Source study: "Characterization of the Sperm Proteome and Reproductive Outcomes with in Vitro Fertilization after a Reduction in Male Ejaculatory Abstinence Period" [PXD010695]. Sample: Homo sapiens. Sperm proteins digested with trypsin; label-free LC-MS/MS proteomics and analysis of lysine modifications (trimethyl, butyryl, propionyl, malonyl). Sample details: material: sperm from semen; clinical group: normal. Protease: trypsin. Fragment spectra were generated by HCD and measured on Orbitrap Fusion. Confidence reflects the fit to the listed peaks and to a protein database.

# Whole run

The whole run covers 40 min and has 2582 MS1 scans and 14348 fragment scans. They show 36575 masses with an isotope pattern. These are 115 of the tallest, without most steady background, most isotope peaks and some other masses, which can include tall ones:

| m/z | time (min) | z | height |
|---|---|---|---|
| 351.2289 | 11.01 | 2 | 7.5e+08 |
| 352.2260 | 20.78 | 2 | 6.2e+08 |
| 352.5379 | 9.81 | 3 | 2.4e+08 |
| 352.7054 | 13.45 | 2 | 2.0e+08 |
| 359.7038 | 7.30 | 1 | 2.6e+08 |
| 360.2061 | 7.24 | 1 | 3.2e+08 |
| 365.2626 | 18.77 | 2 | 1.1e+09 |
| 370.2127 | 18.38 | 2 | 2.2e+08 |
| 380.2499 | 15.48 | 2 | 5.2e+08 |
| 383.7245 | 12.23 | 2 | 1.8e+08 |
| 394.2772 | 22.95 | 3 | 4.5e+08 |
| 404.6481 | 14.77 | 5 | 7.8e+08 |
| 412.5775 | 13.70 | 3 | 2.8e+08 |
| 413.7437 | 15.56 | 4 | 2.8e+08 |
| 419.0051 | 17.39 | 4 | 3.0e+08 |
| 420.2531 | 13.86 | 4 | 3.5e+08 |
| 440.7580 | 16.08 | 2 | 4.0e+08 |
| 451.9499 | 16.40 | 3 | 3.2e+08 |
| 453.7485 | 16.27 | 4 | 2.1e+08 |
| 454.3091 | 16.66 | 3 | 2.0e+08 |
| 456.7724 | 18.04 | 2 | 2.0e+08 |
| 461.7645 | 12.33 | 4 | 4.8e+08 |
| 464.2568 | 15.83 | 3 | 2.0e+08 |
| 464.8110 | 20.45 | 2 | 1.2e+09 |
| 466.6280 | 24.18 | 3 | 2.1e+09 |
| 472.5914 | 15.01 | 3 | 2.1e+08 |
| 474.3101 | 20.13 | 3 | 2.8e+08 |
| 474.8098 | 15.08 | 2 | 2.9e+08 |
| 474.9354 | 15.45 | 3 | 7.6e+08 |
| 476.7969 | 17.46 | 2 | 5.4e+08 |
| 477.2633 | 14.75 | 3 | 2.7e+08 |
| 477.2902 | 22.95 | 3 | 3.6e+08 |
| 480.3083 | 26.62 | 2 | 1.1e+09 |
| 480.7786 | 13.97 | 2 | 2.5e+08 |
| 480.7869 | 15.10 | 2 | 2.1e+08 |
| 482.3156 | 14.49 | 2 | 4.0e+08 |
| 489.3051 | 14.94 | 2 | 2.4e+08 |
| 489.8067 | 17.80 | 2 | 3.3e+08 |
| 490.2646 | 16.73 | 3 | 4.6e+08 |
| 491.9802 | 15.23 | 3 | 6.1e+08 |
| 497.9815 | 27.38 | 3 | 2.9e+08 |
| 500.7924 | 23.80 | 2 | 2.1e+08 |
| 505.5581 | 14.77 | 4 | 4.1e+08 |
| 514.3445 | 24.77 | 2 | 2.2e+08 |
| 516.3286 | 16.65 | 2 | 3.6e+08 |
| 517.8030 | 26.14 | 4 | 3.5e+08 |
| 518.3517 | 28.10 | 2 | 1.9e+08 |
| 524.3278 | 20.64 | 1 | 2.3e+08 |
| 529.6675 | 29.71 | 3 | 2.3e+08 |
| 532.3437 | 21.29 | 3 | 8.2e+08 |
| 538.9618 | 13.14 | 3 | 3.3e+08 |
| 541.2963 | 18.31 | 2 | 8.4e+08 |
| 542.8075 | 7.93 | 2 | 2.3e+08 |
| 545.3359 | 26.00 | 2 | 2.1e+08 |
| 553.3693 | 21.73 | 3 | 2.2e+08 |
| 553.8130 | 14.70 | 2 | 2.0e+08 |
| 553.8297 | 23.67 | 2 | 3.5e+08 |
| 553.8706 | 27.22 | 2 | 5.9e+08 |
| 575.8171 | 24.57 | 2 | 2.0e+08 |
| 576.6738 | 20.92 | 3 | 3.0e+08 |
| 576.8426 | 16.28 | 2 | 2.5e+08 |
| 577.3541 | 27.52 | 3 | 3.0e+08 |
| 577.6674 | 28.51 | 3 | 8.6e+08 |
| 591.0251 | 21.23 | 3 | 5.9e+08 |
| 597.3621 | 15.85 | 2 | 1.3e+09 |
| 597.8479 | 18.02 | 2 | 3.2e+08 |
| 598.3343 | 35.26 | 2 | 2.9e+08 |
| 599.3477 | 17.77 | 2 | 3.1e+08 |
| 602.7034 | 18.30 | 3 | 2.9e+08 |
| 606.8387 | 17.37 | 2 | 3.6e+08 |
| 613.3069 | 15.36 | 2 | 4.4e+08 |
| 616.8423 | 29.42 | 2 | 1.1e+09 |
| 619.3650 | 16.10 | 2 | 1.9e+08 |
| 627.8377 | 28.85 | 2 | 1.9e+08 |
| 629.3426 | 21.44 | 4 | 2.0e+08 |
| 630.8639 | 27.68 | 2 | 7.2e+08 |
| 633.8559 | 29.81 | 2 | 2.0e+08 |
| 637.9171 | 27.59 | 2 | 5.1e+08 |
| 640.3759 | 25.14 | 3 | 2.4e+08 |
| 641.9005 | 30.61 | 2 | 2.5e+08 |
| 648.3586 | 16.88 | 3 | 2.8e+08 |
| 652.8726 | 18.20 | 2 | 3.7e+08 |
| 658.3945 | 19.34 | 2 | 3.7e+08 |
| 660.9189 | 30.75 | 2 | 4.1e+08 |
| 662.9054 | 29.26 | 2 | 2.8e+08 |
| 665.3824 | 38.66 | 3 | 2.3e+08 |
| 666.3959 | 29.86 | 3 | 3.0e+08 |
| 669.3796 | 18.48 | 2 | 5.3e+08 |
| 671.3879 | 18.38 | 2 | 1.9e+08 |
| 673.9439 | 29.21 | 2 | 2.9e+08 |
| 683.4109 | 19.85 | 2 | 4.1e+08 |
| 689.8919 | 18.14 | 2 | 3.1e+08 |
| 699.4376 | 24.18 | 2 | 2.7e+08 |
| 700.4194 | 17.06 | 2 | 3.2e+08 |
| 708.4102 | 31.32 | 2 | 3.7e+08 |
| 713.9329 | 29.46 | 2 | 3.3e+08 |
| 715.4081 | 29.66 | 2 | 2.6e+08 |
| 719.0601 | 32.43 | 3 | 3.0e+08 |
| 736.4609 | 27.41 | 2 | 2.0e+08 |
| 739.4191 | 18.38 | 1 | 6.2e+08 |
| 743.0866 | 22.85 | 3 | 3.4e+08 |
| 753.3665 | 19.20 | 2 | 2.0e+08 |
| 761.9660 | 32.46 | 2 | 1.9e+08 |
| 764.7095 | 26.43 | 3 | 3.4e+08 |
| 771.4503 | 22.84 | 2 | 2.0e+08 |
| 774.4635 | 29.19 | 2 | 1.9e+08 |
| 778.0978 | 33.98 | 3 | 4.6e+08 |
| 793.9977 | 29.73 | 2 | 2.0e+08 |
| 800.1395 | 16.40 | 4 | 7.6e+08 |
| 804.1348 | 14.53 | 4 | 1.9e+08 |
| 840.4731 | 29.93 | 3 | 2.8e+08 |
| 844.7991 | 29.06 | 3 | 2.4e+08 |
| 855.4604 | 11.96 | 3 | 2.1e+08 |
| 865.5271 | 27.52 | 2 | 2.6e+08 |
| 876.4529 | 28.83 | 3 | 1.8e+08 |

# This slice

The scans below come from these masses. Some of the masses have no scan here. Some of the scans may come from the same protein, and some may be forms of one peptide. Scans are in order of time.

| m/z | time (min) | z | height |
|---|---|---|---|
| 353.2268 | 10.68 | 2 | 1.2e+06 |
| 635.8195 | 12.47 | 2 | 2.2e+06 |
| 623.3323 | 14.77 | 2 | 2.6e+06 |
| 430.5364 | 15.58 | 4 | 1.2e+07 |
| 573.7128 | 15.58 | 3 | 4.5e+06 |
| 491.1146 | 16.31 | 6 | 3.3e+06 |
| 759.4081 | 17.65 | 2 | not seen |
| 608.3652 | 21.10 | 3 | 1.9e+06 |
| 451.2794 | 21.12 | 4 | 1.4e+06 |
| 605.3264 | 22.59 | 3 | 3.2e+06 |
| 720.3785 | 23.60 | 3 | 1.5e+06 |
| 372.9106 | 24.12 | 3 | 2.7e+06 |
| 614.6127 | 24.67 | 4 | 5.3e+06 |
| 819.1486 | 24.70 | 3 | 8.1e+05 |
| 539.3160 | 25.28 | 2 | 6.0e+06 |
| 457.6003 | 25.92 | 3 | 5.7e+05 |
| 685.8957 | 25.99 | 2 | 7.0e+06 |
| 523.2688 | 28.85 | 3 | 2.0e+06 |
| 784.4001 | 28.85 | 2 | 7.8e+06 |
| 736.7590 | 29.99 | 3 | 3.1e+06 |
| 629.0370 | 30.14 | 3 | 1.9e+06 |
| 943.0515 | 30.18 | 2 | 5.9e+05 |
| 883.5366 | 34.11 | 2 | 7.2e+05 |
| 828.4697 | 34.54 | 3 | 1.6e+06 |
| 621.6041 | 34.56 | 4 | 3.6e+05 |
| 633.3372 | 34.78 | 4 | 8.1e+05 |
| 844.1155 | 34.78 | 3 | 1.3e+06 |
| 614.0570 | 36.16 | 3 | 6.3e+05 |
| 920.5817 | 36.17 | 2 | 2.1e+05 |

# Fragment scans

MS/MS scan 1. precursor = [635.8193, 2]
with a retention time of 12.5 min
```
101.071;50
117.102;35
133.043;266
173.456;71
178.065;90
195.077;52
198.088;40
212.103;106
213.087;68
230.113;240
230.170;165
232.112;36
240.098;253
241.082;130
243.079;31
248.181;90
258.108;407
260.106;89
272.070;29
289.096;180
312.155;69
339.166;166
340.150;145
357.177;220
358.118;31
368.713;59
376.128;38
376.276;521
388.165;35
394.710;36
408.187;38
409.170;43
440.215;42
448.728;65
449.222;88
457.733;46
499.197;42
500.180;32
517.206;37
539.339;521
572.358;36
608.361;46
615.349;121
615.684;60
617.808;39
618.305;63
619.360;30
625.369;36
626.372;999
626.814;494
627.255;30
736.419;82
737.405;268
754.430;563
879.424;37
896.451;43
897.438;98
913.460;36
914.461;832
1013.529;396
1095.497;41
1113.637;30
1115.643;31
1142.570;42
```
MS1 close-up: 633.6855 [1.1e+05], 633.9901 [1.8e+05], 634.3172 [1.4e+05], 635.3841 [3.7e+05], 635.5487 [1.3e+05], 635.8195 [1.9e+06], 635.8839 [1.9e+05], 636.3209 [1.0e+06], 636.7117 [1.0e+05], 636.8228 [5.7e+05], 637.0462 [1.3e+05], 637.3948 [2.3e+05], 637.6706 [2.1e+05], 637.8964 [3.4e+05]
Ion assignments: 376.276 y1 | 539.339 y2 | 626.372 y3 | 754.430 y4 | 914.461 y5 | 457.733 y5^2 | 1013.529 y6 | 1142.570 y7 | 258.108 b2 | 357.177 b3 | 517.206 b4 | 608.361 y3-H2O | 736.419 y4-H2O | 737.405 y4-NH3 | 368.713 y4-H2O^2 | 896.451 y5-H2O | 897.438 y5-NH3 | 448.728 y5-H2O^2 | 449.222 y5-NH3^2 | 240.098 b2-H2O | 241.082 b2-NH3 | 339.166 b3-H2O | 340.150 b3-NH3 | 499.197 b4-H2O | 500.180 b4-NH3 | 627.255 b5-H2O | 101.071 a1 | 230.113 a2 | 626.814 p-H2O^2 | 232.112 internal VC(cam)-CO | 260.106 internal VC(cam) | 289.096 internal C(cam)Q | 358.118 internal C(cam)QS-H2O | 376.128 internal C(cam)QS | 388.165 internal VC(cam)Q | 133.043 imm C(cam) | 230.170 whole tag
Leading candidate: QEVC(cam)QSYK(tmt)
Assignment confidence: 0.99

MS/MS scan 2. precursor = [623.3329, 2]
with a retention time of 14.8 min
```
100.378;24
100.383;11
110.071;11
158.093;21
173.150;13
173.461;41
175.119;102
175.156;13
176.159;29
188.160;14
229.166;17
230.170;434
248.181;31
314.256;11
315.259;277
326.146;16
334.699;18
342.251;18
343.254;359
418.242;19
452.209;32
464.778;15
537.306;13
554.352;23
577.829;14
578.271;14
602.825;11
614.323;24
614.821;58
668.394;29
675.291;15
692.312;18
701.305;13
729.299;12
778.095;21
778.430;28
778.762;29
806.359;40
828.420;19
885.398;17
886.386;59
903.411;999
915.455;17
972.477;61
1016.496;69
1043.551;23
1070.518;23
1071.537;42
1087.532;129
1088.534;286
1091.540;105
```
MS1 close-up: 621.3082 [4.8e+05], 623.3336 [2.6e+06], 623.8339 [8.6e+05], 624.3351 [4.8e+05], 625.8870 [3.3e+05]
Ion assignments: 175.119 y1 | 418.242 y4 | 578.271 y5 | 692.312 y6 | 806.359 y7 | 903.411 y8 | 452.209 y8^2 | 343.254 b1 | 554.352 b3 | 668.394 b4 | 828.420 b5 | 915.455 b6 | 972.477 b7 | 1071.537 b8 | 158.093 y1-NH3 | 675.291 y6-NH3 | 885.398 y8-H2O | 886.386 y8-NH3 | 315.259 a1 | 1043.551 a8 | 614.323 p-H2O^2 | 614.821 p-NH3^2 | 326.146 internal PNN | 230.170 whole tag
Leading candidate: (tmt)-IPNNC(cam)SGVR
Assignment confidence: 0.99

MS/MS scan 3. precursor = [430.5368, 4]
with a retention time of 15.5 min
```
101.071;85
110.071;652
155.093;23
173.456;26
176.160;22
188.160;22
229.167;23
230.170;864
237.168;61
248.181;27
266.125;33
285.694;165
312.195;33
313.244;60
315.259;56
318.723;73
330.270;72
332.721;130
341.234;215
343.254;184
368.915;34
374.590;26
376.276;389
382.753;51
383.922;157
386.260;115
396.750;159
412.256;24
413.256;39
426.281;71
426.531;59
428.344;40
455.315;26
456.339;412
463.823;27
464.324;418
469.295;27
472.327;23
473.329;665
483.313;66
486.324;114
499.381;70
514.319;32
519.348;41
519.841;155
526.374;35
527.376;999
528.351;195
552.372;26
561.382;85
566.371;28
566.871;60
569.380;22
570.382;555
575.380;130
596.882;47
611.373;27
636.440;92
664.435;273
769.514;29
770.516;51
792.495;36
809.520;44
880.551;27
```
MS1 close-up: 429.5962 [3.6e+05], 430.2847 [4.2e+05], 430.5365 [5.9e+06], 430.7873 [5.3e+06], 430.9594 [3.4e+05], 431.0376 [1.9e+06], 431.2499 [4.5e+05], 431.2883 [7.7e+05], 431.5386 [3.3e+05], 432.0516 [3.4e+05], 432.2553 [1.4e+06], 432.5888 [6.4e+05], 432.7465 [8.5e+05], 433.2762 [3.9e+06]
Ion assignments: 376.276 y1 | 473.329 y2 | 237.168 y2^2 | 570.382 y3 | 285.694 y3^2 | 464.324 y4^2 | 528.351 y5^2 | 596.882 y6^2 | 343.254 b1 | 456.339 b2 | 527.376 b3 | 664.435 b4 | 332.721 b4^2 | 792.495 b5 | 396.750 b5^2 | 575.380 b6^2 | 383.922 b6^3 | 455.315 y2-H2O | 552.372 y3-H2O | 519.841 y5-NH3^2 | 566.371 b6-H2O^2 | 566.871 b6-NH3^2 | 315.259 a1 | 428.344 a2 | 499.381 a3 | 636.440 a4 | 426.281 p-NH3^4 | 266.125 internal HQ | 486.324 internal QK(tmt) | 101.071 imm Q | 110.071 imm H | 230.170 whole tag | 426.531 p-NH3^4 M+1
Leading candidate: (tmt)-LLAHQK(tmt)PPK(tmt)
Assignment confidence: 0.99

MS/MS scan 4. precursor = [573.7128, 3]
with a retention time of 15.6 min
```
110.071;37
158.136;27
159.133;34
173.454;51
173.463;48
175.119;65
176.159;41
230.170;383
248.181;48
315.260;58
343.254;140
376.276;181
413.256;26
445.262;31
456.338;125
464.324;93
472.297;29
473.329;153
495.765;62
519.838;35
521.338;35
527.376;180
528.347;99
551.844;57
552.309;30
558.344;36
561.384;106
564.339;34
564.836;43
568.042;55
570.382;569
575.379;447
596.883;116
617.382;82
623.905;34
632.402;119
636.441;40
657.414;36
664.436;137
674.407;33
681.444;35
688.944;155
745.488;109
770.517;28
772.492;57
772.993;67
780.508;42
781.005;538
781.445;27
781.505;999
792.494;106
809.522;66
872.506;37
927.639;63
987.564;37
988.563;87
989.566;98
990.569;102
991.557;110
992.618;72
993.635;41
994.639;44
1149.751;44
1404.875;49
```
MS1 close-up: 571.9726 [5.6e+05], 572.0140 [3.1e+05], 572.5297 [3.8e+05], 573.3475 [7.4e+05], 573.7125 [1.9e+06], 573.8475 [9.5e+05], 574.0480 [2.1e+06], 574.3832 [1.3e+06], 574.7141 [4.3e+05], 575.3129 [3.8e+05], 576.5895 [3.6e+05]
The same neutral mass as scan 3, at another charge and at about the same time. Recurring here: scan 3's b5, b6^2, y1, y2, y3, y4^2, y5^2 and y6^2.
Ion assignments: 376.276 y1 | 473.329 y2 | 570.382 y3 | 927.639 y4 | 464.324 y4^2 | 528.347 y5^2 | 596.883 y6^2 | 632.402 y7^2 | 688.944 y8^2 | 343.254 b1 | 456.338 b2 | 527.376 b3 | 664.436 b4 | 792.494 b5 | 1149.751 b6 | 575.379 b6^2 | 623.905 b7^2 | 519.838 y5-NH3^2 | 315.260 a1 | 636.441 a4 | 568.042 p-NH3^3 | 110.071 imm H | 230.170 whole tag
Leading candidate: (tmt)-LLAHQK(tmt)PPK(tmt)
Assignment confidence: 0.99

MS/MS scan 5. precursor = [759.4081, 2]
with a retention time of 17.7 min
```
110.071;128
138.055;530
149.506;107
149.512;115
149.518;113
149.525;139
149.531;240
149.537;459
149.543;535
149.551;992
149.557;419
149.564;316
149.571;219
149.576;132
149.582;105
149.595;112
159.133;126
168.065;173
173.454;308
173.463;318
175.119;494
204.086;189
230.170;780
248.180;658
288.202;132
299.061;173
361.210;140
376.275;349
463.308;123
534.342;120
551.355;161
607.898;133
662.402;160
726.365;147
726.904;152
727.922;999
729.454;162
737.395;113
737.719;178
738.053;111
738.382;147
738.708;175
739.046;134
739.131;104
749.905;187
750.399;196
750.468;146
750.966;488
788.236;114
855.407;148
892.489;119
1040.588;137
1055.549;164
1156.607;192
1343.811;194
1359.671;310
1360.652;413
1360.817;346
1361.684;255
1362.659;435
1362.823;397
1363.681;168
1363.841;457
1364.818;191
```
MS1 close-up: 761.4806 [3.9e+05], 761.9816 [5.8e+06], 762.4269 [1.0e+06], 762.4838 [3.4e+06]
Ion assignments: 376.275 y1 | 463.308 y2 | 534.342 y3 | 662.402 y4 | 892.489 y6 | 1055.549 y7 | 1156.607 y8 | 361.210 b1 | 726.365 b4 | 855.407 b5 | 749.905 p-H2O^2 | 750.399 p-NH3^2 | 230.170 whole tag
Leading candidate: (tmt)-MTYTEQASK(tmt) with an M+1 precursor
Assignment confidence: 0.90

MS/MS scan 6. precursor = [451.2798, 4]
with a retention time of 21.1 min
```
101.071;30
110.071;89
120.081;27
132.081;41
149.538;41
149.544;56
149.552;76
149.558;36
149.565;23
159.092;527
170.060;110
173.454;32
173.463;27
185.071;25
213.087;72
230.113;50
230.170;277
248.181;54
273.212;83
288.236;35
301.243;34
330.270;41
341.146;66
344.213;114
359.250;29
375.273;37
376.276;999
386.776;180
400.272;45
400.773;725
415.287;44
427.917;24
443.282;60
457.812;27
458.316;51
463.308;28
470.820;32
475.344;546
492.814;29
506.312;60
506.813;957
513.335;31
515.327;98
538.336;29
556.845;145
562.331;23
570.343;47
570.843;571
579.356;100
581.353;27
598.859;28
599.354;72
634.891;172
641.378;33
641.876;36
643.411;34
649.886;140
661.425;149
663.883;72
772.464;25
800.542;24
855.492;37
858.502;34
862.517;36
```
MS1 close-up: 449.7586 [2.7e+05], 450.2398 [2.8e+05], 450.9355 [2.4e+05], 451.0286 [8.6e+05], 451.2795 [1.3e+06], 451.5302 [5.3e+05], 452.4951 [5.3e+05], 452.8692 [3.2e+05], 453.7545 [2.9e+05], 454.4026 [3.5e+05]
Ion assignments: 376.276 y1 | 475.344 y2 | 661.425 y3 | 344.213 b1 | 443.282 b2 | 800.542 b3 | 400.773 b3^2 | 506.813 b5^2 | 570.843 b6^2 | 663.883 b7^2 | 359.250 y1-NH3 | 458.316 y2-NH3 | 643.411 y3-H2O | 562.331 b6-NH3^2 | 415.287 a2 | 213.087 internal PD | 341.146 internal PDQ | 570.343 internal K(tmt)PD | 101.071 imm Q | 159.092 imm W | 230.170 whole tag
Leading candidate: (tmt)-NVK(tmt)PDQWVK(tmt) with an M+1 precursor
Assignment confidence: 0.99

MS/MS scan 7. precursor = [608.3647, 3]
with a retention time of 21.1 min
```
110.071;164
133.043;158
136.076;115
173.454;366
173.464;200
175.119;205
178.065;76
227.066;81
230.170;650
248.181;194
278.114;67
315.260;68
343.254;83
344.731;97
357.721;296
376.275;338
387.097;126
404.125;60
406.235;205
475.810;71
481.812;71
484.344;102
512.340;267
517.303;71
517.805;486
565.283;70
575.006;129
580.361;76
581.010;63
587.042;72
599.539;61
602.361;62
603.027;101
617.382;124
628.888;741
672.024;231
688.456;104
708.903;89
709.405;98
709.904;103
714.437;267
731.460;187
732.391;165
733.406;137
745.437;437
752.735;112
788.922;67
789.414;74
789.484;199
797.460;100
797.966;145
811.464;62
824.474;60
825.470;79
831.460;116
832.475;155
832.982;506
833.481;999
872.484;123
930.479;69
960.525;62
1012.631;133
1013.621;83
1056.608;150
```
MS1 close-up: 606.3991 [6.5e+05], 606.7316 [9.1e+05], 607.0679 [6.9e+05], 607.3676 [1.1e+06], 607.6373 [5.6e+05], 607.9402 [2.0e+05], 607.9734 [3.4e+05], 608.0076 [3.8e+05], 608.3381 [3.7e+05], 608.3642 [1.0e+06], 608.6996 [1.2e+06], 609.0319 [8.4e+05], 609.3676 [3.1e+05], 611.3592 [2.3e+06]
Ion assignments: nothing assigned
Leading candidate: no confident match

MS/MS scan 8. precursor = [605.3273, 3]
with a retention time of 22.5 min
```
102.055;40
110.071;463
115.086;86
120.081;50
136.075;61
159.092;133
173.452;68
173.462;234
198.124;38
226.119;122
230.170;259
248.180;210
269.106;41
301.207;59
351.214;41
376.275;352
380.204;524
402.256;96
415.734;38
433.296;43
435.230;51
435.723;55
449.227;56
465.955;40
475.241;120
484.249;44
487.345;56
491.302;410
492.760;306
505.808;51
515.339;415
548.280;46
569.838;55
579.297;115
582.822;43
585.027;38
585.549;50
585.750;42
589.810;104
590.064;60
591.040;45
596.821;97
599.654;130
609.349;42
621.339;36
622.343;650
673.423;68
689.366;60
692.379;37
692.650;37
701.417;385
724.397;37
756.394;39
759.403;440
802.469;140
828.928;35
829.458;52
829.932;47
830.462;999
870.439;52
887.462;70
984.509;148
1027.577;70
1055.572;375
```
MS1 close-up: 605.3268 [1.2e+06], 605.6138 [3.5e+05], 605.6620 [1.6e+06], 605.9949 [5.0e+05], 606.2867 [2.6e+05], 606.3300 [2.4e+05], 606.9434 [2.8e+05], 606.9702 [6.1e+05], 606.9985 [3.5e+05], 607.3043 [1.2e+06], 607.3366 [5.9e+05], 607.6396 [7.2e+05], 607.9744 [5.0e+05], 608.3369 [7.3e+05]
Ion assignments: 376.275 y1 | 491.302 y2 | 622.343 y3 | 759.403 y4 | 380.204 y4^2 | 887.462 y5 | 984.509 y6 | 492.760 y6^2 | 301.207 b1 | 402.256 b2 | 515.339 b3 | 701.417 b4 | 830.462 b5 | 1055.572 b7 | 596.821 b8^2 | 870.439 y5-NH3 | 435.230 y5-H2O^2 | 435.723 y5-NH3^2 | 484.249 y6-NH3^2 | 548.280 y7-H2O^2 | 487.345 a3 | 673.423 a4 | 802.469 a5 | 1027.577 a7 | 599.654 p-NH3^3 | 198.124 internal PQ-CO | 226.119 internal PQ | 269.106 internal HM | 102.055 imm E | 110.071 imm H | 159.092 imm W | 230.170 whole tag
Leading candidate: (tmt)-ATIWEPQHMDK(tmt)
Assignment confidence: 0.99

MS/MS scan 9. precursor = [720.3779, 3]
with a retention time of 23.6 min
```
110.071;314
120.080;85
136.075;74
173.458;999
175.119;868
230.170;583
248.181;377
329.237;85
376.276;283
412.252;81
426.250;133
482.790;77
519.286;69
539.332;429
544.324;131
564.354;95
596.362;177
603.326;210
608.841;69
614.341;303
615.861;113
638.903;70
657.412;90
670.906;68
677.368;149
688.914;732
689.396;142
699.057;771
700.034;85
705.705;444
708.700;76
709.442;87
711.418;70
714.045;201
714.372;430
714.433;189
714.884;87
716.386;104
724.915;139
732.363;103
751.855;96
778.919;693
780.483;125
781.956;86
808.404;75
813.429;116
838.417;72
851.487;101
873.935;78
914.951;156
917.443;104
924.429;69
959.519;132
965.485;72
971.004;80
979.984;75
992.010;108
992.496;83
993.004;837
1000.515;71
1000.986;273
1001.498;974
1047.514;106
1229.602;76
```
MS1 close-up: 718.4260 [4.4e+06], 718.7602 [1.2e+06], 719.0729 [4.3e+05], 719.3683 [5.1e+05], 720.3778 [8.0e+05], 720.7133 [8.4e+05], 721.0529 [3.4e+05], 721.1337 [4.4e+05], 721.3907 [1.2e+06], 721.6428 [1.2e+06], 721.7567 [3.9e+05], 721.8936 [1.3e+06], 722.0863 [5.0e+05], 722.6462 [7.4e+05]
Ion assignments: nothing assigned
Leading candidate: no reliable match

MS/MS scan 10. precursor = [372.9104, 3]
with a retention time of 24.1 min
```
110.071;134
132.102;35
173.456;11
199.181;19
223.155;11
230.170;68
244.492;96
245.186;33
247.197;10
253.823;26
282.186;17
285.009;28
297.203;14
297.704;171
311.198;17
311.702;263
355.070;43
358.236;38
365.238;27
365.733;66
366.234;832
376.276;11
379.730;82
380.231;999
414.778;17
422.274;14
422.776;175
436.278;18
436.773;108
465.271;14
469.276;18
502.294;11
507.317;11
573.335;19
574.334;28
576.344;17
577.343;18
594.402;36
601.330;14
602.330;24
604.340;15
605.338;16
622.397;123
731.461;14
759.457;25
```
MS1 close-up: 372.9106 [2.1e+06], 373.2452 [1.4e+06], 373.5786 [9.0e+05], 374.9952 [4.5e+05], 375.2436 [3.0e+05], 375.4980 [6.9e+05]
Ion assignments: nothing assigned
Leading candidate: none found

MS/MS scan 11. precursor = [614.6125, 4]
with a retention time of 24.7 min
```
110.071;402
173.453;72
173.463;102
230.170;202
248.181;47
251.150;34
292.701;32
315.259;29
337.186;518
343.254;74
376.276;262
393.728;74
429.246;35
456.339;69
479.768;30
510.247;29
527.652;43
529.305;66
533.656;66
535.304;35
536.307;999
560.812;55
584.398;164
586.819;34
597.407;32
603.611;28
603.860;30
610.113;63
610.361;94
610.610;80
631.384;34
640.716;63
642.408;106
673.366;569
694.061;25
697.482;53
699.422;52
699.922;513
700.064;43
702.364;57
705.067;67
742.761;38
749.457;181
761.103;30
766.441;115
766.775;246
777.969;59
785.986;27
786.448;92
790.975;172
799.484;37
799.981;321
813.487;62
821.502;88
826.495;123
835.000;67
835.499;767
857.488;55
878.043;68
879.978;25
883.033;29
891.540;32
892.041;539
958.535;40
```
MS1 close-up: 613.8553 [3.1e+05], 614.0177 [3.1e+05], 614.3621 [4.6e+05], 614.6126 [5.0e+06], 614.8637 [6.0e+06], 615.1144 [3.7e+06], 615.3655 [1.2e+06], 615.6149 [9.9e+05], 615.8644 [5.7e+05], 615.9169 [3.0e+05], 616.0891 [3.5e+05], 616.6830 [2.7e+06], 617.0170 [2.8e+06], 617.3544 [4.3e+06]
Ion assignments: 376.276 y1 | 536.307 y2 | 673.366 y3 | 337.186 y3^2 | 786.448 y4 | 393.728 y4^2 | 857.488 y5 | 429.246 y5^2 | 958.535 y6 | 479.768 y6^2 | 529.305 y7^2 | 586.819 y8^2 | 879.978 y11^2 | 705.067 y14^3 | 343.254 b1 | 456.339 b2 | 584.398 b3 | 697.482 b4 | 642.408 b7^2 | 699.922 b8^2 | 749.457 b9^2 | 799.981 b10^2 | 835.499 b11^2 | 892.041 b12^2 | 640.716 b13^3 | 694.061 b14^3 | 790.975 b10-H2O^2 | 826.495 b11-H2O^2 | 883.033 b12-H2O^2 | 315.259 a1 | 610.113 p-H2O^4 | 610.361 p-NH3^4 | 251.150 internal LH | 702.364 internal NK(tmt)DD | 110.071 imm H | 230.170 whole tag | 610.610 p-NH3^4 M+1
Leading candidate: (tmt)-ILQINK(tmt)DDVTALHC(cam)K(tmt)
Assignment confidence: 0.99

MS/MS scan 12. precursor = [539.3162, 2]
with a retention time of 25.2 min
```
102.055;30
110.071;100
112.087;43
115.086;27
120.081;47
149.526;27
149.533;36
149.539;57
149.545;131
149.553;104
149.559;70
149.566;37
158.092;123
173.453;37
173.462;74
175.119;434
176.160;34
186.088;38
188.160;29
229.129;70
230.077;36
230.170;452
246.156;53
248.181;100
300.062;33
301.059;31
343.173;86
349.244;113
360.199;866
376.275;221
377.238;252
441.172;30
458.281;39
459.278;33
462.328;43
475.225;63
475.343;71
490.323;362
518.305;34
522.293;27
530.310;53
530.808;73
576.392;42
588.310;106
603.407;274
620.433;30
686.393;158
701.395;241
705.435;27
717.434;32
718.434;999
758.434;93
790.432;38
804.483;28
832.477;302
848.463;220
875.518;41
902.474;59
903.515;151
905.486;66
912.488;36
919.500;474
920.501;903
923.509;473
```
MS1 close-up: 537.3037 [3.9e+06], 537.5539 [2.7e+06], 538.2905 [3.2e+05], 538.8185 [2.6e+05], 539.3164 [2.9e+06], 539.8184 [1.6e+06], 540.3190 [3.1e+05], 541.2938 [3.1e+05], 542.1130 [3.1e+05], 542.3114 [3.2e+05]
Ion assignments: 175.119 y1 | 246.156 y2 | 360.199 y3 | 475.225 y4 | 588.310 y5 | 701.395 y6 | 377.238 b1 | 490.323 b2 | 603.407 b3 | 718.434 b4 | 832.477 b5 | 903.515 b6 | 158.092 y1-NH3 | 229.129 y2-NH3 | 343.173 y3-NH3 | 349.244 a1 | 462.328 a2 | 804.483 a5 | 875.518 a6 | 530.310 p-H2O^2 | 530.808 p-NH3^2 | 186.088 internal NA | 230.077 internal DN | 112.087 imm R-NH3 | 120.081 imm F | 230.170 whole tag
Leading candidate: (tmt)-FLLDNAR
Assignment confidence: 0.99

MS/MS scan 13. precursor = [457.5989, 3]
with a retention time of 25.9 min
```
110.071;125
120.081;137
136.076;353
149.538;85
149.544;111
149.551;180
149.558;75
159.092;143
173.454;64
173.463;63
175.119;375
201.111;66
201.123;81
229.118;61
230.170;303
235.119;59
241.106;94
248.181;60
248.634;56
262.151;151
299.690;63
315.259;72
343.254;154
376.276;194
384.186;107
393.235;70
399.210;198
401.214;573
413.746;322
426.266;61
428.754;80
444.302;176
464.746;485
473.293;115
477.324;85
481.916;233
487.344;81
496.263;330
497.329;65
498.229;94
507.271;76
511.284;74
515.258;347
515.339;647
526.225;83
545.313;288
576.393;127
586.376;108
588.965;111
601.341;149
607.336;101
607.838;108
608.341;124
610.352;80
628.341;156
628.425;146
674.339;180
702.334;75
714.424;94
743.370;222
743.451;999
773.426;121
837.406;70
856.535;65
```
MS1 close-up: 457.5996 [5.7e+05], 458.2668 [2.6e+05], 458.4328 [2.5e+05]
Ion assignments: 175.119 y1 | 401.214 y3 | 201.111 y3^2 | 515.258 y4 | 628.341 y5 | 743.370 y6 | 343.254 b1 | 444.302 b2 | 515.339 b3 | 628.425 b4 | 743.451 b5 | 856.535 b6 | 384.186 y3-NH3 | 498.229 y4-NH3 | 497.329 b3-H2O | 315.259 a1 | 487.344 a3 | 201.123 internal LD-CO | 229.118 internal LD | 230.170 whole tag
Leading candidate: (tmt)-ITALDLNPER
Assignment confidence: 0.99

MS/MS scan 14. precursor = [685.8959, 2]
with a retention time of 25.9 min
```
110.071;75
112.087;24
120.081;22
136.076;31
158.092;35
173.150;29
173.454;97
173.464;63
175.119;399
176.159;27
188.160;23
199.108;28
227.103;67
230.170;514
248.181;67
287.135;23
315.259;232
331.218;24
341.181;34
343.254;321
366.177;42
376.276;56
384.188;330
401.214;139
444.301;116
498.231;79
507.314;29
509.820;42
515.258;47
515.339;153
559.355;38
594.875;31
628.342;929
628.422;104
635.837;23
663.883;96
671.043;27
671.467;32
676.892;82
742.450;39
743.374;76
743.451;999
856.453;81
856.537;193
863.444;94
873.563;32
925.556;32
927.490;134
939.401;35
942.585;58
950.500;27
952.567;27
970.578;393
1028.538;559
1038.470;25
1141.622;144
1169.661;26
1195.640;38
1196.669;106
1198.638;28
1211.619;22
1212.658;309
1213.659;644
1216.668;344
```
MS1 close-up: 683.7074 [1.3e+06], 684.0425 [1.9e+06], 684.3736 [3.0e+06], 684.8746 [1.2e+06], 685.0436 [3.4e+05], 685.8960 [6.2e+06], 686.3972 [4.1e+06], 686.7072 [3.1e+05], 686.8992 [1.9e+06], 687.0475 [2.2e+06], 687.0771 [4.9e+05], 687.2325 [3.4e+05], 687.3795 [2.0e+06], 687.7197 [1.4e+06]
The same neutral mass as scan 13, at another charge and at about the same time. Shared peaks include that scan's b4, b5, b6, y1, y3, y4, y5 and y6.
Ion assignments: 175.119 y1 | 401.214 y3 | 515.258 y4 | 628.342 y5 | 743.374 y6 | 856.453 y7 | 927.490 y8 | 1028.538 y9 | 343.254 b1 | 444.301 b2 | 515.339 b3 | 628.422 b4 | 743.451 b5 | 856.537 b6 | 970.578 b7 | 1196.669 b9 | 158.092 y1-NH3 | 287.135 y2-NH3 | 384.188 y3-NH3 | 498.231 y4-NH3 | 952.567 b7-H2O | 315.259 a1 | 942.585 a7 | 676.892 p-H2O^2 | 199.108 internal PE-CO | 227.103 internal PE | 112.087 imm R-NH3 | 230.170 whole tag
Leading candidate: (tmt)-ITALDLNPER
Assignment confidence: 0.99

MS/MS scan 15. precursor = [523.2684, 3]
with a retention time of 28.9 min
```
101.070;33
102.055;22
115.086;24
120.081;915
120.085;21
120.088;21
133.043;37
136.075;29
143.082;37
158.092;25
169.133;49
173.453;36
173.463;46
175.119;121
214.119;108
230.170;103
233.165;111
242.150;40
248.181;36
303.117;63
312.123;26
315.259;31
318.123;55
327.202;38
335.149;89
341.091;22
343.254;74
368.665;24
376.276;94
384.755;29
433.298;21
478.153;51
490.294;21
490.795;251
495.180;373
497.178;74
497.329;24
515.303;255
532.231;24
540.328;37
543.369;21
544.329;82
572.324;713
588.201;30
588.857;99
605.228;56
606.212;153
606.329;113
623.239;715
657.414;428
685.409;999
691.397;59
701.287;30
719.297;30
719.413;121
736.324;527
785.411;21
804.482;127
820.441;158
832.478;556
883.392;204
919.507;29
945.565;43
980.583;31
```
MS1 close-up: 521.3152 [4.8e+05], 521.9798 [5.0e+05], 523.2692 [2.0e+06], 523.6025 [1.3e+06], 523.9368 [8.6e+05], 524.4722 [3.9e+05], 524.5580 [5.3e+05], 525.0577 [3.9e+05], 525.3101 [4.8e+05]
Ion assignments: 175.119 y1 | 335.149 y2 | 495.180 y3 | 623.239 y4 | 312.123 y4^2 | 736.324 y5 | 368.665 y5^2 | 883.392 y6 | 343.254 b1 | 515.303 b3 | 572.324 b4 | 685.409 b5 | 832.478 b6 | 945.565 b7 | 158.092 y1-NH3 | 318.123 y2-NH3 | 478.153 y3-NH3 | 605.228 y4-H2O | 606.212 y4-NH3 | 719.297 y5-NH3 | 315.259 a1 | 544.329 a4 | 657.414 a5 | 804.482 a6 | 242.150 internal LQ | 101.070 imm Q | 120.081 imm F | 133.043 imm C(cam) | 230.170 whole tag
Leading candidate: (tmt)-LGDGLFLQC(cam)C(cam)R
Assignment confidence: 0.99

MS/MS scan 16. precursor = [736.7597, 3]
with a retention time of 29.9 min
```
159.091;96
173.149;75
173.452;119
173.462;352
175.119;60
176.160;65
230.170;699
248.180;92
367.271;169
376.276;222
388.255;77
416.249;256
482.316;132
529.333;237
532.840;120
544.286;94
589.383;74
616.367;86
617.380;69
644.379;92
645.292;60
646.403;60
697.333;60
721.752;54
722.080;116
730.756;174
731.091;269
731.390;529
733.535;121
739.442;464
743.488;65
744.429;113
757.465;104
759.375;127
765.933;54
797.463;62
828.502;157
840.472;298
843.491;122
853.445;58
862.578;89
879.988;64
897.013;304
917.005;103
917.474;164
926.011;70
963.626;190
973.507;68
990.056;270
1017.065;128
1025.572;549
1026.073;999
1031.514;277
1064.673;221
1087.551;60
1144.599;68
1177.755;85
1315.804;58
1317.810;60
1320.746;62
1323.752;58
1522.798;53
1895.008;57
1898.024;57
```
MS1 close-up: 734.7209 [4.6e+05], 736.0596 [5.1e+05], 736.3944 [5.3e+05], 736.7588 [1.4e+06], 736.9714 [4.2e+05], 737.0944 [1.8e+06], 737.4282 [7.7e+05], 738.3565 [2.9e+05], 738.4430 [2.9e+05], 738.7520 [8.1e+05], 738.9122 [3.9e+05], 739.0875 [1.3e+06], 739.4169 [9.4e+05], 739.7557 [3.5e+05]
Ion assignments: 376.276 y1 | 733.535 y2 | 367.271 y2^2 | 862.578 y3 | 963.626 y4 | 482.316 y4^2 | 1064.673 y5 | 532.840 y5^2 | 1177.755 y6 | 589.383 y6^2 | 646.403 y7^2 | 739.442 y8^2 | 840.472 y10^2 | 897.013 y11^2 | 416.249 b1 | 529.333 b2 | 616.367 b3 | 731.390 b4 | 917.474 b5 | 1031.514 b6 | 1144.599 b7 | 917.005 b11^2 | 388.255 a1 | 730.756 p-H2O^3 | 731.091 p-NH3^3 | 159.091 imm W | 230.170 whole tag
Leading candidate: (tmt)-WISDWNLTTEK(tmt)K(tmt)
Assignment confidence: 0.99

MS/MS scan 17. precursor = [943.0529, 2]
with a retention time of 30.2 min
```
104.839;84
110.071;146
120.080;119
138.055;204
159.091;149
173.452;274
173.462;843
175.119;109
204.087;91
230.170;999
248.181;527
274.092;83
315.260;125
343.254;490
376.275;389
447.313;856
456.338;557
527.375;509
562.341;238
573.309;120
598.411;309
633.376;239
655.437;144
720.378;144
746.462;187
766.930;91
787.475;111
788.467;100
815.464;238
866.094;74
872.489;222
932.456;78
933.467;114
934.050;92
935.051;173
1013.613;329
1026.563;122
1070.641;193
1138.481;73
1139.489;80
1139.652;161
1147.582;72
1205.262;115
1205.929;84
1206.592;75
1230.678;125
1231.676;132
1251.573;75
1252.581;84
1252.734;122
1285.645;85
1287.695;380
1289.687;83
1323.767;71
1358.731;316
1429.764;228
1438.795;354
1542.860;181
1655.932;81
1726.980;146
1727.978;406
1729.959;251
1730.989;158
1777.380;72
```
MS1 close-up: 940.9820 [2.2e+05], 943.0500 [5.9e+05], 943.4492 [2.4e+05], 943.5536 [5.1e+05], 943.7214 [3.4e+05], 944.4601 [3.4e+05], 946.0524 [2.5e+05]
Ion assignments: 376.275 y1 | 447.313 y2 | 562.341 y3 | 633.376 y4 | 746.462 y5 | 1013.613 y8 | 1070.641 y9 | 1230.678 y10 | 1287.695 y11 | 1358.731 y12 | 1429.764 y13 | 1542.860 y14 | 343.254 b1 | 456.338 b2 | 527.375 b3 | 598.411 b4 | 655.437 b5 | 815.464 b6 | 872.489 b7 | 1026.563 b9 | 1139.652 b10 | 1252.734 b11 | 1323.767 b12 | 1438.795 b13 | 315.260 a1 | 787.475 a6 | 934.050 p-H2O^2 | 230.170 whole tag | 1231.676 y10 M+1
Leading candidate: (tmt)-LLAAGC(cam)GPGLLADAK(tmt)
Assignment confidence: 0.99

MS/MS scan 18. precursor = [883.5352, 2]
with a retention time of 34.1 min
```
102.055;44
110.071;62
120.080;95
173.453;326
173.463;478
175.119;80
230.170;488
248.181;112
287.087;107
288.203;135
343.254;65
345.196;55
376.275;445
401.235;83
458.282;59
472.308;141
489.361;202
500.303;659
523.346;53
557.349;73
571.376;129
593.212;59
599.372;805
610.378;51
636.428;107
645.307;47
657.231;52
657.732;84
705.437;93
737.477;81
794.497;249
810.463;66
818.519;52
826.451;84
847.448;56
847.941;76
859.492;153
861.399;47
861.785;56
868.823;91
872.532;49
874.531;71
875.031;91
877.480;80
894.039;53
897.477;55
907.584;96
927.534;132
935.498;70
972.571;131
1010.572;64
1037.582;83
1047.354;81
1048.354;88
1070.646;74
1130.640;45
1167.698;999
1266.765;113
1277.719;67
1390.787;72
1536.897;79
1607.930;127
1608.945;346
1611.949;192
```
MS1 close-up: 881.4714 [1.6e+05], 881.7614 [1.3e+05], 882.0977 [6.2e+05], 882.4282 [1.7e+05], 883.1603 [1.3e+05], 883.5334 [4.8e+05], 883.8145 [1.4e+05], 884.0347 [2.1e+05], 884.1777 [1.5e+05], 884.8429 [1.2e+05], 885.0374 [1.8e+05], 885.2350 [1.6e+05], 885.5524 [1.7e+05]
Ion assignments: 376.275 y1 | 489.361 y2 | 636.428 y3 | 737.477 y4 | 794.497 y5 | 907.584 y6 | 1070.646 y7 | 1167.698 y8 | 1266.765 y9 | 401.235 b3 | 500.303 b4 | 599.372 b5 | 859.492 b7 | 972.571 b8 | 1130.640 b10 | 1277.719 b11 | 1390.787 b12 | 472.308 a4 | 571.376 a5 | 874.531 p-H2O^2 | 120.080 imm F | 230.170 whole tag | 875.031 p-H2O^2 M+1
Leading candidate: (tmt)-GGGVVPYLGTFLK(tmt)
Assignment confidence: 0.99

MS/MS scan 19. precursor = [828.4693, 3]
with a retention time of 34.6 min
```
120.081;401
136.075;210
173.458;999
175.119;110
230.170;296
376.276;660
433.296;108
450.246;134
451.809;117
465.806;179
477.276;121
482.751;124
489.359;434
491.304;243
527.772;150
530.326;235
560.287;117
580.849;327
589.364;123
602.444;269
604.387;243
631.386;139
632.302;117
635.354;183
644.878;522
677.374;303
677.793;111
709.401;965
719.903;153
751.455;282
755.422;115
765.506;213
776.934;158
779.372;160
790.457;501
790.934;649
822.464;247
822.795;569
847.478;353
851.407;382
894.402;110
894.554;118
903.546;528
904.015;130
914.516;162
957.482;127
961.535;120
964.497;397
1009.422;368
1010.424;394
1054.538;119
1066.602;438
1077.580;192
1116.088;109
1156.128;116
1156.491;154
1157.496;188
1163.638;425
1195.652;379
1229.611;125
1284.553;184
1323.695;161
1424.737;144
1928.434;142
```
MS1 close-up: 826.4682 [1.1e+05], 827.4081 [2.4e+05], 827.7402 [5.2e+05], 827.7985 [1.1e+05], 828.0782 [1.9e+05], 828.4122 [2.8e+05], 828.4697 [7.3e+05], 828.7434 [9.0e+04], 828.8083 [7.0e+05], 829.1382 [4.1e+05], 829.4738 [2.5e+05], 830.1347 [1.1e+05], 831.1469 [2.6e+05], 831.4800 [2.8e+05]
Ion assignments: 175.119 y1 | 450.246 y3 | 677.374 y5 | 790.457 y6 | 903.546 y7 | 1066.602 y8 | 1195.652 y9 | 1323.695 y10 | 465.806 b4^2 | 530.326 b5^2 | 580.849 b6^2 | 644.878 b7^2 | 709.401 b8^2 | 790.934 b9^2 | 847.478 b10^2 | 904.015 b11^2 | 822.464 p-H2O^3 | 822.795 p-NH3^3 | 120.081 imm F | 136.075 imm Y | 230.170 whole tag
Leading candidate: (tmt)-K(tmt)LTEETQEYILNLFQR
Assignment confidence: 0.99

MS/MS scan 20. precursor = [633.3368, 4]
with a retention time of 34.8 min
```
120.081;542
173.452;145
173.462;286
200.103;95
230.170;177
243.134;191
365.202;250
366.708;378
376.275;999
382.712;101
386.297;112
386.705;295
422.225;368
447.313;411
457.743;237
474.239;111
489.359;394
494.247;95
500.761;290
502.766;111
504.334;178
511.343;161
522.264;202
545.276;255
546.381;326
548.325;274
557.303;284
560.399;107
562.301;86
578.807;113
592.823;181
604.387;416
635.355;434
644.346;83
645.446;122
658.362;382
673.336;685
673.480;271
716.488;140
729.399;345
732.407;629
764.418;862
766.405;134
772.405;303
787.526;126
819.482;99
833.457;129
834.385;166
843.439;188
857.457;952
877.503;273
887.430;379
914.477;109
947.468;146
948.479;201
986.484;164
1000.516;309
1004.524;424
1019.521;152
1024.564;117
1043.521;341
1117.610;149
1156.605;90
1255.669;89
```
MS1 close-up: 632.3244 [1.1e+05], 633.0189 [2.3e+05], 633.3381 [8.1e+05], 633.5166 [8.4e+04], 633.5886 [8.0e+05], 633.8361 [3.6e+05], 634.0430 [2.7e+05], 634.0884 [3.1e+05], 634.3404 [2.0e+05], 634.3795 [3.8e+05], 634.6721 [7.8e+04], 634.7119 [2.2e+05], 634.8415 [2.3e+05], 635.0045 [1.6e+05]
Ion assignments: 376.275 y1 | 548.325 y3 | 635.355 y4 | 732.407 y5 | 366.708 y5^2 | 833.457 y6 | 948.479 y7 | 1019.521 y8 | 474.239 b2 | 545.276 b3 | 673.336 b4 | 772.405 b5 | 843.439 b6 | 914.477 b7 | 1043.521 b8 | 1156.605 b9 | 230.170 whole tag
Leading candidate: (tmt)-EDAQVAAEILEIADTPSGDK(tmt)
Assignment confidence: 0.99

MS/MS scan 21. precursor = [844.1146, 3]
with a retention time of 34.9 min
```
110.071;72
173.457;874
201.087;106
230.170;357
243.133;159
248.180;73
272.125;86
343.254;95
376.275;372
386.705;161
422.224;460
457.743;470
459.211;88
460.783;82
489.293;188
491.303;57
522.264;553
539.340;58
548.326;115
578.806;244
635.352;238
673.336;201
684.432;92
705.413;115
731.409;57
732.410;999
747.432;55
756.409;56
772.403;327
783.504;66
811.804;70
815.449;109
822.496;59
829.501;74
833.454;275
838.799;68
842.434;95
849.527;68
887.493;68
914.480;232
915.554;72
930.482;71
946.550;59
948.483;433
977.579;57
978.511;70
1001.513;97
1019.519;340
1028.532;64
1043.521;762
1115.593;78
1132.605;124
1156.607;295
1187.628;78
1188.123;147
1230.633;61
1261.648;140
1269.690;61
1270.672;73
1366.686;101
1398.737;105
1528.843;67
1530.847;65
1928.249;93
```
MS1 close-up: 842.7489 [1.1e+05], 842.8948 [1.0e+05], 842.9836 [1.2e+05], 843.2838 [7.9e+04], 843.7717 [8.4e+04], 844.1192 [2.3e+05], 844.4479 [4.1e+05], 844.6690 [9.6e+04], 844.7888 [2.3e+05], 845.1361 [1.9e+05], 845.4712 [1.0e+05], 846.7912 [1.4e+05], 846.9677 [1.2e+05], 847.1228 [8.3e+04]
The same neutral mass as scan 20, in a different charge state and at about the same time. Recurring here: that scan's b9, y1, y3, y4, y5, y6, y7 and y8.
Ion assignments: 376.275 y1 | 491.303 y2 | 548.326 y3 | 635.352 y4 | 732.410 y5 | 833.454 y6 | 948.483 y7 | 1019.519 y8 | 1132.605 y9 | 1261.648 y10 | 673.336 b4 | 772.403 b5 | 914.480 b7 | 1043.521 b8 | 1156.607 b9 | 1269.690 b10 | 1398.737 b11 | 815.449 y6-H2O | 930.482 y7-H2O | 1001.513 y8-H2O | 201.087 internal AE | 243.133 internal EI | 272.125 internal AAE | 230.170 whole tag
Leading candidate: (tmt)-EDAQVAAEILEIADTPSGDK(tmt)
Assignment confidence: 0.99

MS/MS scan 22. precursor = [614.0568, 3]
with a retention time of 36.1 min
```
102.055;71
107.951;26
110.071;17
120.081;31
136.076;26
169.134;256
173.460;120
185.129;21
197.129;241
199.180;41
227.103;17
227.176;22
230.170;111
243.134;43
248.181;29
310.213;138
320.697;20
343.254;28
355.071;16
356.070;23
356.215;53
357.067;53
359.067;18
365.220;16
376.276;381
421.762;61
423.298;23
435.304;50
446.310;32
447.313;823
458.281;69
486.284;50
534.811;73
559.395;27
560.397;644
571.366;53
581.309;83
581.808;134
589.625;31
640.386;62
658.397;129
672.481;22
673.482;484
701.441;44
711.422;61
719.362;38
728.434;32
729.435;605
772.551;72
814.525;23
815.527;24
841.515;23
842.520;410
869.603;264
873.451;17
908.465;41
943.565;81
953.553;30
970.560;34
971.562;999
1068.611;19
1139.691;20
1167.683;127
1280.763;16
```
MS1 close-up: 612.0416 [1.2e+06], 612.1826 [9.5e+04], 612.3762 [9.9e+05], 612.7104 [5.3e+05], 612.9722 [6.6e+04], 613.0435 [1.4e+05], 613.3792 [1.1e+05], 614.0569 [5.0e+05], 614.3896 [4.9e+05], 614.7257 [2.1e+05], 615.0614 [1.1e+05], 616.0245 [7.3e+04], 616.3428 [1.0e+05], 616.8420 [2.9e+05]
Ion assignments: 376.276 y1 | 447.313 y2 | 560.397 y3 | 673.482 y4 | 772.551 y5 | 869.603 y6 | 435.304 y6^2 | 343.254 b1 | 458.281 b2 | 571.366 b3 | 658.397 b4 | 729.435 b5 | 842.520 b6 | 971.562 b7 | 1068.611 b8 | 1167.683 b9 | 1280.763 b10 | 640.386 b4-H2O | 711.422 b5-H2O | 953.553 b7-H2O | 701.441 a5 | 814.525 a6 | 943.565 a7 | 1139.691 a9 | 169.134 internal PV-CO | 185.129 internal AL | 197.129 internal PV | 199.180 internal LL-CO | 227.103 internal EP | 227.176 internal LL | 243.134 internal LE | 310.213 internal PVL | 423.298 internal PVLL | 102.055 imm E | 230.170 whole tag | 815.527 a6 M+1
Leading candidate: (tmt)-LDLSALEPVLLAK(tmt)
Assignment confidence: 0.99

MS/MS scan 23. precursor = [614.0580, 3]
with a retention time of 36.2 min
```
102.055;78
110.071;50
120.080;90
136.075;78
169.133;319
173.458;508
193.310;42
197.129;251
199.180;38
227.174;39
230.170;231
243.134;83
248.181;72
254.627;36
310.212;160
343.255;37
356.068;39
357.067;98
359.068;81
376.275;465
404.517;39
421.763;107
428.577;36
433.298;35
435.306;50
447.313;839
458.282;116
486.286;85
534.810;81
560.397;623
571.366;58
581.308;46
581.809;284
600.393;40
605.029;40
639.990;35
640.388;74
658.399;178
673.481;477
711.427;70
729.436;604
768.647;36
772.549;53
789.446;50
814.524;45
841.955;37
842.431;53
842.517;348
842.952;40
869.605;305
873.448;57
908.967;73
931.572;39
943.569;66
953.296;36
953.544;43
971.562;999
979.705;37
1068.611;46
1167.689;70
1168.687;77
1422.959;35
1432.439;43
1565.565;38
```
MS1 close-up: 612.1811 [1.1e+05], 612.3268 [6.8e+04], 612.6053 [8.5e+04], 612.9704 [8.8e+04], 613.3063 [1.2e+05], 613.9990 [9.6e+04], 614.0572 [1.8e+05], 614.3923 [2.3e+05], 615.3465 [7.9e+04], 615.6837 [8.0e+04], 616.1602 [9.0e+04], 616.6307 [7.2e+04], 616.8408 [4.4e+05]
Same precursor as scan 22 and at about the same time. The peaks in common include scan 22's b9, y1, y2, y3, y4, y5, y6 and y6^2.
Ion assignments: 376.275 y1 | 447.313 y2 | 560.397 y3 | 673.481 y4 | 772.549 y5 | 869.605 y6 | 435.306 y6^2 | 343.255 b1 | 458.282 b2 | 571.366 b3 | 658.399 b4 | 729.436 b5 | 842.517 b6 | 971.562 b7 | 1068.611 b8 | 1167.689 b9 | 640.388 b4-H2O | 711.427 b5-H2O | 953.544 b7-H2O | 814.524 a6 | 943.569 a7 | 169.133 internal PV-CO | 197.129 internal PV | 199.180 internal LL-CO | 227.174 internal LL | 243.134 internal LE | 310.212 internal PVL | 102.055 imm E | 230.170 whole tag | 1168.687 b9 M+1
Leading candidate: (tmt)-LDLSALEPVLLAK(tmt)
Assignment confidence: 0.99

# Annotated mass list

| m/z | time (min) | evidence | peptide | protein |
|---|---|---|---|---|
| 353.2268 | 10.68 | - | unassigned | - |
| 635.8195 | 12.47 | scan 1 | QEVC(cam)QSYK(tmt) | ANXA6 |
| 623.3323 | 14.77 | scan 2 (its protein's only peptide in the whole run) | (tmt)-IPNNC(cam)SGVR | PRKD1 (or a close relative) (rests on one peptide) |
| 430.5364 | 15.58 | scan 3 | (tmt)-LLAHQK(tmt)PPK(tmt) | PFKL |
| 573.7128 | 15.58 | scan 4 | (tmt)-LLAHQK(tmt)PPK(tmt) | PFKL |
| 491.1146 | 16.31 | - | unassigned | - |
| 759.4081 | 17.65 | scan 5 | (tmt)-MTYTEQASK(tmt) with an M+1 precursor | DNAH6 |
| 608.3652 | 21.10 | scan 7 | unassigned | - |
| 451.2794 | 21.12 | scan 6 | (tmt)-NVK(tmt)PDQWVK(tmt) with an M+1 precursor | NPEPPS |
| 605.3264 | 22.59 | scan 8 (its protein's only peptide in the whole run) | (tmt)-ATIWEPQHMDK(tmt) | EFR3A (rests on one peptide) |
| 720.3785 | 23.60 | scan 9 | unassigned | - |
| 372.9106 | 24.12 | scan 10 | unassigned | - |
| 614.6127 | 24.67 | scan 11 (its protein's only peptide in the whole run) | (tmt)-ILQINK(tmt)DDVTALHC(cam)K(tmt) | SRP72 (rests on one peptide) |
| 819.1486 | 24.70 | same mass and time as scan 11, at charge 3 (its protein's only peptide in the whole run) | (tmt)-ILQINK(tmt)DDVTALHC(cam)K(tmt) | SRP72 (rests on one peptide) |
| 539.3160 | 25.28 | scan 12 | (tmt)-FLLDNAR | ATG16L1 |
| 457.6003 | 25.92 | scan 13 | (tmt)-ITALDLNPER | ATG16L1 |
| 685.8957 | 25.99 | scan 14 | (tmt)-ITALDLNPER | ATG16L1 |
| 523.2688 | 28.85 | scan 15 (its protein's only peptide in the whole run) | (tmt)-LGDGLFLQC(cam)C(cam)R | IDH3G (rests on one peptide) |
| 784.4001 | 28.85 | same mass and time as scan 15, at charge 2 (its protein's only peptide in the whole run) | (tmt)-LGDGLFLQC(cam)C(cam)R | IDH3G (rests on one peptide) |
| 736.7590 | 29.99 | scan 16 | (tmt)-WISDWNLTTEK(tmt)K(tmt) | EIF3M |
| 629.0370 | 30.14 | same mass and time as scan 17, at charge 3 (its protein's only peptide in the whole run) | (tmt)-LLAAGC(cam)GPGLLADAK(tmt) | PHAF1 (rests on one peptide) |
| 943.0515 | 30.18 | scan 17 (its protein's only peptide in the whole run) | (tmt)-LLAAGC(cam)GPGLLADAK(tmt) | PHAF1 (rests on one peptide) |
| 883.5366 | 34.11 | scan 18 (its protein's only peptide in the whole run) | (tmt)-GGGVVPYLGTFLK(tmt) | RGL2 (rests on one peptide) |
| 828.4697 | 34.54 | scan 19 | (tmt)-K(tmt)LTEETQEYILNLFQR | DNAH6 |
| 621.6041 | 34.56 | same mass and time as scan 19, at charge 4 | (tmt)-K(tmt)LTEETQEYILNLFQR | DNAH6 |
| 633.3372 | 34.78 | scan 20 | (tmt)-EDAQVAAEILEIADTPSGDK(tmt) | ANXA6 |
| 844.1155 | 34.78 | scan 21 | (tmt)-EDAQVAAEILEIADTPSGDK(tmt) | ANXA6 |
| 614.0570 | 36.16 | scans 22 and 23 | (tmt)-LDLSALEPVLLAK(tmt) | DNAH6 |
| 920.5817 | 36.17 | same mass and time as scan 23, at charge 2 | (tmt)-LDLSALEPVLLAK(tmt) | DNAH6 |

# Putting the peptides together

- Scans 1, 20 and 21: 2 peptides of Annexin A6 (ANXA6, P08133). These scans cover residues 56-63 and 521-540 of its 673 residues.
- Scans 5, 19, 22 and 23: 3 peptides of Dynein axonemal heavy chain 6 (DNAH6, Q9C0G6). These scans cover residues 422-430, 1919-1934 and 2711-2723 of its 4158 residues.
- Scans 12, 13 and 14: 2 peptides of Autophagy-related protein 16-1 (ATG16L1, Q676U5). These scans cover residues 416-422 and 491-500 of its 607 residues.